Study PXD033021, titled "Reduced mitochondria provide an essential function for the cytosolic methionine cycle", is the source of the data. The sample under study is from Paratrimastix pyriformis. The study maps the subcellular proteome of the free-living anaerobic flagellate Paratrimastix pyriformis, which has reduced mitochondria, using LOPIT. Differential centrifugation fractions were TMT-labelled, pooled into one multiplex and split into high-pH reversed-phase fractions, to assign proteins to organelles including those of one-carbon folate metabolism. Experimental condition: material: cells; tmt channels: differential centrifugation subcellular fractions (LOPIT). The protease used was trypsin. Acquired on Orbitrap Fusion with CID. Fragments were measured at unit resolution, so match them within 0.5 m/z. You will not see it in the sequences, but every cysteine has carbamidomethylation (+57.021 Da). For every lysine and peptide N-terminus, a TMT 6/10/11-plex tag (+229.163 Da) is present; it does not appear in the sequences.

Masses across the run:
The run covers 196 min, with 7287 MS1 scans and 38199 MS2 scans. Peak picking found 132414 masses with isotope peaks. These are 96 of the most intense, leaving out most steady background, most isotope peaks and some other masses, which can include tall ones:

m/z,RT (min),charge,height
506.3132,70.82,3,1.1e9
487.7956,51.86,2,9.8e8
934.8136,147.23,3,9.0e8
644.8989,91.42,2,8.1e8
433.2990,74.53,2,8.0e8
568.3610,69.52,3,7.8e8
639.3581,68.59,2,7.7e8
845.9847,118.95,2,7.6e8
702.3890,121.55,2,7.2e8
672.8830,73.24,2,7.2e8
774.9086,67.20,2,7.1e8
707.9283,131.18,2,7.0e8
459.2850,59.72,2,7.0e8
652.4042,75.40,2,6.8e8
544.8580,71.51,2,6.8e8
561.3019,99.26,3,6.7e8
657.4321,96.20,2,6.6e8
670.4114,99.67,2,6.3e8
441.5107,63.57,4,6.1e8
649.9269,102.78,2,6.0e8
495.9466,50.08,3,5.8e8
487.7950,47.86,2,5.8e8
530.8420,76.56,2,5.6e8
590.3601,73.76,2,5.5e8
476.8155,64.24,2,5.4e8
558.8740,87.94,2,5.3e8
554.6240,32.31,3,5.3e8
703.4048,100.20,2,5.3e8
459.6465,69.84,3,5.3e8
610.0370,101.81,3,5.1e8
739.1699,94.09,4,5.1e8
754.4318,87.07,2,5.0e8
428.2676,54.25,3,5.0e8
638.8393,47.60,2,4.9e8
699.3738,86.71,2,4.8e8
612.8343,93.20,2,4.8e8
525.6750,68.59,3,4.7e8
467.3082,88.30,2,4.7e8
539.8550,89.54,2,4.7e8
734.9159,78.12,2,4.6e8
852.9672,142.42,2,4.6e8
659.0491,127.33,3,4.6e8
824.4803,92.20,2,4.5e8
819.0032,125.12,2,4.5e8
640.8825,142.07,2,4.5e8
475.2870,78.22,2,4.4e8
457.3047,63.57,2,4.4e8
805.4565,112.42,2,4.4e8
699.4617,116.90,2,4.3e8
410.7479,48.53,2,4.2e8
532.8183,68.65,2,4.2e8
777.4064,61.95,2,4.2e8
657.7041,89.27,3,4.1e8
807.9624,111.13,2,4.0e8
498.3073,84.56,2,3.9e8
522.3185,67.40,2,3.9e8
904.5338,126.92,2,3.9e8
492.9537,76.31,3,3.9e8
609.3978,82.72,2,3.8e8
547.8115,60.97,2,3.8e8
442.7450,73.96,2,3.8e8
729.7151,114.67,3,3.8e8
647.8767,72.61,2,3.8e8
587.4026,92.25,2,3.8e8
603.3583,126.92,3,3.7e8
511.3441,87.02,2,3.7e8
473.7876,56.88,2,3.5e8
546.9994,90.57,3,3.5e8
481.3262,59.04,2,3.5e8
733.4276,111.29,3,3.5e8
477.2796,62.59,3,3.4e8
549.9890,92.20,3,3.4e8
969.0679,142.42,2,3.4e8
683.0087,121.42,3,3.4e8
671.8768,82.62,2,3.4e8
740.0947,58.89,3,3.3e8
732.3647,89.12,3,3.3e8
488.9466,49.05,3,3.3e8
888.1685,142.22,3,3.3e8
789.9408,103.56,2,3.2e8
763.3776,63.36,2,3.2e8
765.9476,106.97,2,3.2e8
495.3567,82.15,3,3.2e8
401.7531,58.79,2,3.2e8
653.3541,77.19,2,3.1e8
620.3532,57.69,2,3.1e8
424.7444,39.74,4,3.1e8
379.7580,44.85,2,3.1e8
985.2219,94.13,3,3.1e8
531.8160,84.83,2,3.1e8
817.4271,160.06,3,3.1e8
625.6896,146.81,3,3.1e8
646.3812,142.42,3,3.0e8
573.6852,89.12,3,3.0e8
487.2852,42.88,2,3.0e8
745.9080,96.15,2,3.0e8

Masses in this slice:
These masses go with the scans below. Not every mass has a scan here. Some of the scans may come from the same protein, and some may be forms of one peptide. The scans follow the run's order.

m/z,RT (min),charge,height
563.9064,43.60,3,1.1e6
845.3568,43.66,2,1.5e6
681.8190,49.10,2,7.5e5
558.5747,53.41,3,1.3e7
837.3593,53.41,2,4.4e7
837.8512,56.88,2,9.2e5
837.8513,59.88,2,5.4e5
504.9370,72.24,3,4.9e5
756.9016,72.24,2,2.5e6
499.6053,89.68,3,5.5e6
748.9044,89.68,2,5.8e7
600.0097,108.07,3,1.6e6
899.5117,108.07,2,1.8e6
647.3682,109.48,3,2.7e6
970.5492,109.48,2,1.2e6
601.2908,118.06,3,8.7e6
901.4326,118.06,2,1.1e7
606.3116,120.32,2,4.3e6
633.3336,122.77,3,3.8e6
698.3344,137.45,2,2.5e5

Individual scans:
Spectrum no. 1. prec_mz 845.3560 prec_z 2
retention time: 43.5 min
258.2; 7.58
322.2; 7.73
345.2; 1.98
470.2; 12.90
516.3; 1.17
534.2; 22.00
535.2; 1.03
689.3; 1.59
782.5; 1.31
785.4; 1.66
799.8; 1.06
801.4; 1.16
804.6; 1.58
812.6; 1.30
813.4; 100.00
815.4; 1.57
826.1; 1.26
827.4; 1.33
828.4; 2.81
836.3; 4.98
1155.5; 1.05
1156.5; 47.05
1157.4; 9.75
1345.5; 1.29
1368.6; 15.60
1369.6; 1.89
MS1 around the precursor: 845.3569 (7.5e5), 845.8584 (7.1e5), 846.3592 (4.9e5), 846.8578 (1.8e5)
Suggested sequence: DASYCSQDPDM[Oxidation]R [0.90]
From: Hect e3 ubiquitin (PAPYR_5914, A0ABQ8UIW6)
Ions assigned:
mz,ion
322.2,y2
345.2,b1
534.2,y4
535.2,y4+i
836.3,prec-18(2+)
1156.5,b8
1157.4,b8+i
1368.6,b10
1369.6,b10+i

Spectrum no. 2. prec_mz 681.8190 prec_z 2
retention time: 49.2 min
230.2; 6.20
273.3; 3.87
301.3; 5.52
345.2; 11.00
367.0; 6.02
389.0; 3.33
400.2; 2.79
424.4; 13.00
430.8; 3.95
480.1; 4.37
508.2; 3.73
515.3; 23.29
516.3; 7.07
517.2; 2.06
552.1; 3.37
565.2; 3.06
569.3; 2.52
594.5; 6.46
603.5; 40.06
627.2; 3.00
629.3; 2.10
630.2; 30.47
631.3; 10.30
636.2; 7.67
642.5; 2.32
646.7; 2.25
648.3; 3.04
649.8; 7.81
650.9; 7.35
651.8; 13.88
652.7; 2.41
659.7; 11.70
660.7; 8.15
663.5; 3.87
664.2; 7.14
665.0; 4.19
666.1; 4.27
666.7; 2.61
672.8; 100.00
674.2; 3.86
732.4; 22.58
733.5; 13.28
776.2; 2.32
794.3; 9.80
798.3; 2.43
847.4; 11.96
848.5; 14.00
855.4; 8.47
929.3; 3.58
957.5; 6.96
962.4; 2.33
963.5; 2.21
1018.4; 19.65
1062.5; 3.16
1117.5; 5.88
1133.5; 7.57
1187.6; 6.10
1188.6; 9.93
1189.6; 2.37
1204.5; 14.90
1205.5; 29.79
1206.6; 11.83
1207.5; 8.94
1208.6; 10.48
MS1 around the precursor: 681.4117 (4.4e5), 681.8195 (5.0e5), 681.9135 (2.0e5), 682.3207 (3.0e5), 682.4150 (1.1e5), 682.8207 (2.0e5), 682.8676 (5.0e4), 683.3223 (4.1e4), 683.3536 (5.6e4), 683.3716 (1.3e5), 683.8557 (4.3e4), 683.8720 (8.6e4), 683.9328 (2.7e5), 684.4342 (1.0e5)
Suggested sequence: N[Deamidated]YGTQYCAR [0.99]
From: Hect e3 ubiquitin (PAPYR_5914, A0ABQ8UIW6)
Ions assigned:
mz,ion
345.2,b1
508.2,b2
552.1,y4-17
565.2,b3
569.3,y4
648.3,b4-18
672.8,prec-18(2+)
794.3,b5
798.3,y6
855.4,y7
957.5,b6
1018.4,y8
1117.5,b7
1188.6,b8
1189.6,b8+i

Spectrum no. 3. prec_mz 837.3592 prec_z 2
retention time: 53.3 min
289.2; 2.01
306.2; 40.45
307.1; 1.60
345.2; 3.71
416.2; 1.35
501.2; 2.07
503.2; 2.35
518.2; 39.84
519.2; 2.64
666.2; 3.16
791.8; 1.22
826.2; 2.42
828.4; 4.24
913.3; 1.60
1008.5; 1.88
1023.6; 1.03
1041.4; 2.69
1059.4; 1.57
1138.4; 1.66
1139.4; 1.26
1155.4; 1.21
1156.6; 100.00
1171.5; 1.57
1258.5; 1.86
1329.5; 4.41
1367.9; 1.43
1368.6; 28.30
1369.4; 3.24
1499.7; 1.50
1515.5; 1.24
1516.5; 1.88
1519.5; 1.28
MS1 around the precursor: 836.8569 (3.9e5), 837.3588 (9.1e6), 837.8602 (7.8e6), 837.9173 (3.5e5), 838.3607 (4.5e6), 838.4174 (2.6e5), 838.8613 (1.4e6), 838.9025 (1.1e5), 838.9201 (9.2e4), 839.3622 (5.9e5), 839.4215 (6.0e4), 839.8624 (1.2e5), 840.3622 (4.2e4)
Relative to scan 1, the neutral mass is about 15.99 Da lighter. Shared peaks include that scan's b1, b8 and b10. Shifted by that mass: that scan's y2 to 306.2, y4 to 518.2.
Suggested sequence: DASYCSQDPDMR [0.99]
From: Hect e3 ubiquitin (PAPYR_5914, A0ABQ8UIW6)
Ions assigned:
mz,ion
289.2,y2-17
306.2,y2
345.2,b1
416.2,b2
501.2,y4-17
503.2,b3
518.2,y4
519.2,y4+i
666.2,b4
826.2,b5
828.4,prec-18(2+)
913.3,b6
1041.4,b7
1156.6,b8
1329.5,y11
1368.6,b10
1369.4,b10+i

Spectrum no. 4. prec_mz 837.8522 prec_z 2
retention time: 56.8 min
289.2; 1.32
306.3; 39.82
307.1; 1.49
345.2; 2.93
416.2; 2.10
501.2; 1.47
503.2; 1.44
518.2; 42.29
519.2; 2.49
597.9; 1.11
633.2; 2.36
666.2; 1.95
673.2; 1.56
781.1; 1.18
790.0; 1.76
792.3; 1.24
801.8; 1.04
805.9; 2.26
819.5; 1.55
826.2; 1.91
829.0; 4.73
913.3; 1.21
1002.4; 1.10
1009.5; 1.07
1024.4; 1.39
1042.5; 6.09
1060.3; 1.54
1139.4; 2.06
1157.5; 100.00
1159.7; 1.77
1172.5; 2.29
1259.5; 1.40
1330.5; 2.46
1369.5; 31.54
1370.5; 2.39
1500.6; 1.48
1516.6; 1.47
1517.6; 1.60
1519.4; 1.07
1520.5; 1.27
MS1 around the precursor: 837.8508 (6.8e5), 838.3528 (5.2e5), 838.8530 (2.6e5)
Relative to scan 3, this peptide measures about 0.99 Da heavier. The peaks in common include that scan's b1, b2, y2 and y4.
Suggested sequence: DASYCSQ[Deamidated]DPDMR [0.99]
From: Hect e3 ubiquitin (PAPYR_5914, A0ABQ8UIW6)
Ions assigned:
mz,ion
306.3,y2
345.2,b1
416.2,b2
518.2,y4
519.2,y4+i
633.2,y5
829.0,prec-18(2+)
1024.4,b7-18
1042.5,b7
1139.4,b8-18
1157.5,b8
1172.5,y9
1330.5,y11
1369.5,b10
1370.5,b10+i
1500.6,b11

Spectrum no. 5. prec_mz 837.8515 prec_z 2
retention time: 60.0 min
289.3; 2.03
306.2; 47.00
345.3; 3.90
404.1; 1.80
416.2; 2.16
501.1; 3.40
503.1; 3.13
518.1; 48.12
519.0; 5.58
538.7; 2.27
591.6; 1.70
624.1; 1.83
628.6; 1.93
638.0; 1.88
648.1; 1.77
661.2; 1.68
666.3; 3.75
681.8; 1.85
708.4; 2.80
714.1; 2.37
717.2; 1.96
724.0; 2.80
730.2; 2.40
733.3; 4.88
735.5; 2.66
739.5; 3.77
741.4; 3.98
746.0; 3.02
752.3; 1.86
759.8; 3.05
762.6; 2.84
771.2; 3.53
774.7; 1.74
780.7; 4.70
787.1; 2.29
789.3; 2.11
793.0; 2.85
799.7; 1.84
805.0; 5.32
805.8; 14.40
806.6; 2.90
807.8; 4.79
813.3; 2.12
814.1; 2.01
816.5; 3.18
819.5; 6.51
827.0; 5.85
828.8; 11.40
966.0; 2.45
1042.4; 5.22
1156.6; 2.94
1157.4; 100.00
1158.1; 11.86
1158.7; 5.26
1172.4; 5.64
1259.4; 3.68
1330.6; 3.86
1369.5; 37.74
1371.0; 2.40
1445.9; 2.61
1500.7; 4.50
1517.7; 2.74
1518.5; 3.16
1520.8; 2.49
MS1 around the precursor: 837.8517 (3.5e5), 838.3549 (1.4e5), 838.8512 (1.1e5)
The same precursor as scan 4, but 3 min later. The peaks in common include that scan's b7, b8, b10, b11, y2, y4, y9 and y11.
Suggested sequence: DASYCSQ[Deamidated]DPDMR [0.98]
From: Hect e3 ubiquitin (PAPYR_5914, A0ABQ8UIW6)
Ions assigned:
mz,ion
306.2,y2
345.3,b1
416.2,b2
501.1,y4-17
503.1,b3
518.1,y4
519.0,y4+i
666.3,b4
828.8,prec-18(2+)
1042.4,b7
1157.4,b8
1172.4,y9
1259.4,y10
1330.6,y11
1369.5,b10
1500.7,b11

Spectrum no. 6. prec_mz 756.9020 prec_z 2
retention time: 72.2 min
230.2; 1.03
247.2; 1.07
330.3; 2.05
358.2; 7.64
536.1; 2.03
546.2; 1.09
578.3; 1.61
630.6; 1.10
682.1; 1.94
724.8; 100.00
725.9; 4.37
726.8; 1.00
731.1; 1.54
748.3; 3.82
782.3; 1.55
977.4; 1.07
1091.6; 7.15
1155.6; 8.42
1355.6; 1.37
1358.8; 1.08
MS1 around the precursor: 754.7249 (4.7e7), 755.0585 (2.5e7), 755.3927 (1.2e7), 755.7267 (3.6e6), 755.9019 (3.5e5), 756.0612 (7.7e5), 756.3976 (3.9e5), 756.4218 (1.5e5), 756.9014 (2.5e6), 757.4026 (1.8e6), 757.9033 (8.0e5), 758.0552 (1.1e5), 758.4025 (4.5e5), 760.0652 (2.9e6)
Suggested sequence: QPM[Oxidation]EFVCK [0.90]
From: Hect e3 ubiquitin (PAPYR_5914, A0ABQ8UIW6)
Ions assigned:
mz,ion
330.3,a1
536.1,y2
977.4,b6
1155.6,y7

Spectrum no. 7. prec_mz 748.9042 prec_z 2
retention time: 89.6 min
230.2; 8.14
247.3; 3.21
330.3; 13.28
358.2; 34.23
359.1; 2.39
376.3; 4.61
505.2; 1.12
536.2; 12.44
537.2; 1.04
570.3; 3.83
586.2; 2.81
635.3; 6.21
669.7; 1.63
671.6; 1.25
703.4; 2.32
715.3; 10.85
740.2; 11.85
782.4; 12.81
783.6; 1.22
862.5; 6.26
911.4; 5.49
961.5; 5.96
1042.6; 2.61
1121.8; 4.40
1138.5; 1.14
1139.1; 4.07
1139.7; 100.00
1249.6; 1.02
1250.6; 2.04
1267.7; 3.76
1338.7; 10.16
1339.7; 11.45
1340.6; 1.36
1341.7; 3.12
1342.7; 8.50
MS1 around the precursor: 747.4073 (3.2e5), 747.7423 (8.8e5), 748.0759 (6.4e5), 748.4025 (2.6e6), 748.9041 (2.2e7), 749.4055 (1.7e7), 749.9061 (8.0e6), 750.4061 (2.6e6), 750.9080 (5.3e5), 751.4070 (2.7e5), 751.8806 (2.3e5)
Relative to scan 6, this peptide measures about 16.00 Da lighter. Recurring here: that scan's y2. Shifted by that mass: scan 6's b6 to 961.5, y7 to 1139.7.
Suggested sequence: QPMEFVCK [0.99]
From: Hect e3 ubiquitin (PAPYR_5914, A0ABQ8UIW6)
Ions assigned:
mz,ion
330.3,a1
358.2,b1
359.1,b1+i
376.3,y1
536.2,y2
537.2,y2+i
570.3,y7(2+)
586.2,b3
635.3,y3
715.3,b4
740.2,prec-18(2+)
782.4,y4
862.5,b5
911.4,y5
961.5,b6
1042.6,y6
1139.7,y7

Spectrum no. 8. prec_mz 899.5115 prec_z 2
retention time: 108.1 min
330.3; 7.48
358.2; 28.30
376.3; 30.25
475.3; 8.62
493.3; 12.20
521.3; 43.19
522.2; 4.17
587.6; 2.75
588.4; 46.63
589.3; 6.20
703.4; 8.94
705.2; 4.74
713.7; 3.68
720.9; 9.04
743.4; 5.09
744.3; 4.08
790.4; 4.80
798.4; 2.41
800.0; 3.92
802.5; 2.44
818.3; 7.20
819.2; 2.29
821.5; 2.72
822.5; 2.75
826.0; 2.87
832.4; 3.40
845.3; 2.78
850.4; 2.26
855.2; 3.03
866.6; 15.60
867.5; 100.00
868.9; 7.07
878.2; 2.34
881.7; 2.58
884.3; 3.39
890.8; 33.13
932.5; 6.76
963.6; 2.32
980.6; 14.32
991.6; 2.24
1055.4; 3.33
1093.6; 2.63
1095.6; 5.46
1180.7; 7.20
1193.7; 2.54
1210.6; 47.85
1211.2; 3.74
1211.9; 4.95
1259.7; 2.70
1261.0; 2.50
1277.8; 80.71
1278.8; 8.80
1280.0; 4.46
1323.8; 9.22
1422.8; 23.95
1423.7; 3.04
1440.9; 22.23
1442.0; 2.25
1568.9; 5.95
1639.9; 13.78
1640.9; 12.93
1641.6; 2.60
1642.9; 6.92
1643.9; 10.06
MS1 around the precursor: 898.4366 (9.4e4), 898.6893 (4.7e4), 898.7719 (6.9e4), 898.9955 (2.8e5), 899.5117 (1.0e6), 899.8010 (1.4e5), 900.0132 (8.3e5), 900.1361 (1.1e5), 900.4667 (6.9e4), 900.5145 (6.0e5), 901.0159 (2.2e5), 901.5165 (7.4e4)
Suggested sequence: QYPSLNYDLVK [0.99]
From: Hect e3 ubiquitin (PAPYR_5914, A0ABQ8UIW6)
Ions assigned:
mz,ion
330.3,a1
358.2,b1
376.3,y1
475.3,y2
493.3,a2
521.3,b2
522.2,b2+i
588.4,y3
589.3,y3+i
703.4,y4
705.2,b4
720.9,y10(2+)
790.4,a5
818.3,b5
819.2,b5+i
866.6,y5
890.8,prec-18(2+)
932.5,b6
963.6,y6-17
980.6,y6
1093.6,y7
1095.6,b7
1180.7,y8
1193.7,b8-17
1210.6,b8
1259.7,y9-18
1277.8,y9
1278.8,y9+i
1323.8,b9
1422.8,b10
1423.7,b10+i
1440.9,y10
1442.0,y10+i

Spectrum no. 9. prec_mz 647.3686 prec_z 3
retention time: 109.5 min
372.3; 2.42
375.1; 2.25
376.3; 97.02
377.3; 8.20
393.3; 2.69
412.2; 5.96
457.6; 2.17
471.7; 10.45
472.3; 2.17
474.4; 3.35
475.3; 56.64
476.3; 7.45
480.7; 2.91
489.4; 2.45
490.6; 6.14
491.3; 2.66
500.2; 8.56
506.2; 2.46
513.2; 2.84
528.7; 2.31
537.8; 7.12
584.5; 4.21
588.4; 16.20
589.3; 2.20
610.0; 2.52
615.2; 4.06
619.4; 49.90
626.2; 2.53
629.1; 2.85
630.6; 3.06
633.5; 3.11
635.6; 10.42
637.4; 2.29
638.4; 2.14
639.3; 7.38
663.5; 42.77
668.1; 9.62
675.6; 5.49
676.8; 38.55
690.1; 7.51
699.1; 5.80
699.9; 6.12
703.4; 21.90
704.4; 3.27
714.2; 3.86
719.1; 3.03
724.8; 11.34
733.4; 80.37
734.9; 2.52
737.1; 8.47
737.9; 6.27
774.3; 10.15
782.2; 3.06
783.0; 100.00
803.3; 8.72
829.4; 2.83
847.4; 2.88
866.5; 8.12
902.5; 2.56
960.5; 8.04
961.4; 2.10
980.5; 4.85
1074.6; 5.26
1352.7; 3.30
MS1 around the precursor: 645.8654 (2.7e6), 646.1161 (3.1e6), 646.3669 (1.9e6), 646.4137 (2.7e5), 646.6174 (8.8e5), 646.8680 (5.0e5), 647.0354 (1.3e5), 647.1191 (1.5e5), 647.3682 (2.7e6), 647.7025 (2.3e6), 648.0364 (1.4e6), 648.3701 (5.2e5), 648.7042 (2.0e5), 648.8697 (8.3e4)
Relative to scan 8, the neutral mass is about 142.08 Da heavier. The peaks in common include scan 8's y1, y2, y3, y4, y5 and y6. Moved by the same mass: scan 8's b1 to 500.2 (b3 here), b2 to 663.5 (b4 here), b4 to 847.4 (b6 here), b5 to 960.5 (b7 here), b6 to 1074.6 (b8 here).
Suggested sequence: AAQYPSLNYDLVK [0.99]
From: Hect e3 ubiquitin (PAPYR_5914, A0ABQ8UIW6)
Ions assigned:
mz,ion
372.3,b2
376.3,y1
377.3,y1+i
471.7,b7-18(2+)
475.3,y2
476.3,y2+i
480.7,b7(2+)
500.2,b3
537.8,b8(2+)
588.4,y3
589.3,y3+i
619.4,b9(2+)
639.3,y9(2+)
663.5,b4
676.8,b10(2+)
703.4,y4
704.4,y4+i
724.8,b11-18(2+) or b11-17(2+)
733.4,b11(2+)
783.0,b12(2+)
829.4,b6-18
847.4,b6
866.5,y5
960.5,b7
961.4,b7+i
980.5,y6
1074.6,b8
1352.7,b10

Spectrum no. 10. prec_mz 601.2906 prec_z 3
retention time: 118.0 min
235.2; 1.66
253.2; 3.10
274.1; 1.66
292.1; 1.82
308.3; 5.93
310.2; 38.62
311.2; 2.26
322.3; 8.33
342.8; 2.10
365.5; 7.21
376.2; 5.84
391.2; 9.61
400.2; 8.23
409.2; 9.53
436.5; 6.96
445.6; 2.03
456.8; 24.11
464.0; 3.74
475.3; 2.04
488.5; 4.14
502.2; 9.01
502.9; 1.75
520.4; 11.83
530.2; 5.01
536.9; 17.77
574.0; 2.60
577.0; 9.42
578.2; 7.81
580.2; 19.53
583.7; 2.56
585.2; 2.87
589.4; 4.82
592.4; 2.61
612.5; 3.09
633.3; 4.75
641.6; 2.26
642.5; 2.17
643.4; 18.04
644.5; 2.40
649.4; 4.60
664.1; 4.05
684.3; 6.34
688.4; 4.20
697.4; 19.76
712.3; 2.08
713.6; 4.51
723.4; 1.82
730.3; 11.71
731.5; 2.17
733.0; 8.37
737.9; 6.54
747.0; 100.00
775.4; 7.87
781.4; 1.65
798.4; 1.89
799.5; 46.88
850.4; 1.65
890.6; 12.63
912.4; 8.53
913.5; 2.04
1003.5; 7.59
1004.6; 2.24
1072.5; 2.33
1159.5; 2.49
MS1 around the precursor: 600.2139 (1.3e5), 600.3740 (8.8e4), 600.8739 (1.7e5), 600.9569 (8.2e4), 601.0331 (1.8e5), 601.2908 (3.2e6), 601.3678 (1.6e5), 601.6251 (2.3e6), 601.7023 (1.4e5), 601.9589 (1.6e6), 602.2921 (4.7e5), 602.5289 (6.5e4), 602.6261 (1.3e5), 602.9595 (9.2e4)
Suggested sequence: NWLSCIDM[Oxidation]QVGPH [0.99]
From: Hect e3 ubiquitin (PAPYR_5914, A0ABQ8UIW6)
Ions assigned:
mz,ion
253.2,y2
310.2,y3
322.3,b3(2+)
342.8,y6(2+)
391.2,y4-18 or y7-18(2+)
400.2,y7(2+)
409.2,y4
456.8,y8(2+)
502.2,b6(2+) or a2
530.2,b2
536.9,y9(2+)
580.2,y10(2+)
633.3,b8(2+)
643.4,b3
644.5,b3+i
684.3,y6
697.4,b9(2+)
712.3,b4-18
730.3,b4
731.5,b4+i
747.0,b10(2+)
775.4,b11(2+)
799.5,y7
890.6,b5
912.4,y8
913.5,y8+i
1003.5,b6
1004.6,b6+i
1072.5,y9
1159.5,y10

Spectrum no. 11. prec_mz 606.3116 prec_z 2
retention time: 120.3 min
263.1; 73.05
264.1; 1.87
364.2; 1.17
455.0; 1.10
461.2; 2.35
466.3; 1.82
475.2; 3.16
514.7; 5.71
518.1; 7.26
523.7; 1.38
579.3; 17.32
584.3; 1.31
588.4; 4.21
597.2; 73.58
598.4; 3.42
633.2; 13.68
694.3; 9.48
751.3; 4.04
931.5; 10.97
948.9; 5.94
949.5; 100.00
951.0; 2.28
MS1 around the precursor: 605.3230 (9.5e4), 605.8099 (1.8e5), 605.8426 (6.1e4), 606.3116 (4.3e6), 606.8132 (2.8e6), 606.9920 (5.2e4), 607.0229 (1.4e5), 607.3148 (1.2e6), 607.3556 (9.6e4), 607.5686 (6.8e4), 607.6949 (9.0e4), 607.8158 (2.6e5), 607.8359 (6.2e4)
Suggested sequence: TTFDGPTPF [0.99]
From: Hect e3 ubiquitin (PAPYR_5914, A0ABQ8UIW6)
Ions assigned:
mz,ion
263.1,y2
364.2,y3
461.2,y4
518.1,y5
579.3,b3
597.2,prec-18(2+)
633.2,y6
694.3,b4
751.3,b5
931.5,b7-18
949.5,b7

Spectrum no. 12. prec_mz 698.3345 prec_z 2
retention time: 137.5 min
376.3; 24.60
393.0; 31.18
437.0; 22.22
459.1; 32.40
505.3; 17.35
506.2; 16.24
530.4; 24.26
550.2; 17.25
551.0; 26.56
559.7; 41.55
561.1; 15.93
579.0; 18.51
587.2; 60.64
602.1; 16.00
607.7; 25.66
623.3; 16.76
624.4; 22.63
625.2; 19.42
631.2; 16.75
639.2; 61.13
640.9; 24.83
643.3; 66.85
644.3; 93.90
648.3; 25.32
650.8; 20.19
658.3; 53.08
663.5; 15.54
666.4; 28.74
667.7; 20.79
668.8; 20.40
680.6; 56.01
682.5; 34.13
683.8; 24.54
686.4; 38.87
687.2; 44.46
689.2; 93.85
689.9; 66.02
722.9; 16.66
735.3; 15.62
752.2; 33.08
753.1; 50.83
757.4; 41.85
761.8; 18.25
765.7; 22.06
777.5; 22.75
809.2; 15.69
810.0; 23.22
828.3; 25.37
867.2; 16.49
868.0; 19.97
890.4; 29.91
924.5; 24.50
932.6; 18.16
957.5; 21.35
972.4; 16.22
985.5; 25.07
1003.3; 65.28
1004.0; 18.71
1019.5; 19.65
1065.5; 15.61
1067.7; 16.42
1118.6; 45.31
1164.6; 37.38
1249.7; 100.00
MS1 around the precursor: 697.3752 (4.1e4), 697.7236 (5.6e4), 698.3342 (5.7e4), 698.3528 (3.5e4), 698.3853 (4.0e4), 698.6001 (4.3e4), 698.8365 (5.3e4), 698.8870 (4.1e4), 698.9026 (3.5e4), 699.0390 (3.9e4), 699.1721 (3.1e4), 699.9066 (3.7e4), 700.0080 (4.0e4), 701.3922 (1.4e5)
Against scan 10, the neutral mass is about 406.20 Da lighter. The peaks in common include that scan's b2, b3, b5 and b6. Shifted by that mass: scan 10's y7 to 393.0 (y3 here), y9 to 666.4 (y5 here), y10 to 753.1 (y6 here).
Suggested sequence: NWLSCIDMQ [0.99]
From: Hect e3 ubiquitin (PAPYR_5914, A0ABQ8UIW6)
Ions assigned:
mz,ion
393.0,y3
530.4,b2
643.3,b3
666.4,y5
689.2,prec-18(2+)
735.3,y6-18
753.1,y6
890.4,b5
985.5,b6-18
1003.3,b6
1118.6,b7
1249.7,b8

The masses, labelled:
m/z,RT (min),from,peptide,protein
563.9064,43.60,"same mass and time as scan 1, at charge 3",DASYCSQDPDM[Oxidation]R,Hect e3 ubiquitin (A0ABQ8UIW6)
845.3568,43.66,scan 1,DASYCSQDPDM[Oxidation]R,Hect e3 ubiquitin (A0ABQ8UIW6)
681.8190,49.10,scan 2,N[Deamidated]YGTQYCAR,Hect e3 ubiquitin (A0ABQ8UIW6)
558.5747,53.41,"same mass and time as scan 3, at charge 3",DASYCSQDPDMR,Hect e3 ubiquitin (A0ABQ8UIW6)
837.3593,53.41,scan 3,DASYCSQDPDMR,Hect e3 ubiquitin (A0ABQ8UIW6)
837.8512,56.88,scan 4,DASYCSQ[Deamidated]DPDMR,Hect e3 ubiquitin (A0ABQ8UIW6)
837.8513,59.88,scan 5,DASYCSQ[Deamidated]DPDMR,Hect e3 ubiquitin (A0ABQ8UIW6)
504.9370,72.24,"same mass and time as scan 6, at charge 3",QPM[Oxidation]EFVCK,Hect e3 ubiquitin (A0ABQ8UIW6)
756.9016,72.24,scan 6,QPM[Oxidation]EFVCK,Hect e3 ubiquitin (A0ABQ8UIW6)
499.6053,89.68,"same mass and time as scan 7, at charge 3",QPMEFVCK,Hect e3 ubiquitin (A0ABQ8UIW6)
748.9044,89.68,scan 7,QPMEFVCK,Hect e3 ubiquitin (A0ABQ8UIW6)
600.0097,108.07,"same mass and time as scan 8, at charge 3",QYPSLNYDLVK,Hect e3 ubiquitin (A0ABQ8UIW6)
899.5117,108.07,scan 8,QYPSLNYDLVK,Hect e3 ubiquitin (A0ABQ8UIW6)
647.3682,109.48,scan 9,AAQYPSLNYDLVK,Hect e3 ubiquitin (A0ABQ8UIW6)
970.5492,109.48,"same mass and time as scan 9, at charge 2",AAQYPSLNYDLVK,Hect e3 ubiquitin (A0ABQ8UIW6)
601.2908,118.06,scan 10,NWLSCIDM[Oxidation]QVGPH,Hect e3 ubiquitin (A0ABQ8UIW6)
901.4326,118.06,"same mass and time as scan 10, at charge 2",NWLSCIDM[Oxidation]QVGPH,Hect e3 ubiquitin (A0ABQ8UIW6)
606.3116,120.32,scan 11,TTFDGPTPF,Hect e3 ubiquitin (A0ABQ8UIW6)
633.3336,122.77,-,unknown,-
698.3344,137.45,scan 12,NWLSCIDMQ,Hect e3 ubiquitin (A0ABQ8UIW6)

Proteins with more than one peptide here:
- Scans 1, 2, 3, 4, 5, 6, 7, 8, 9, 10, 11 and 12: 8 peptides of Hect e3 ubiquitin (PAPYR_5914, A0ABQ8UIW6). These scans cover residues 281-289, 381-393, 445-464, 561-573 and 582-590 of its 592 residues.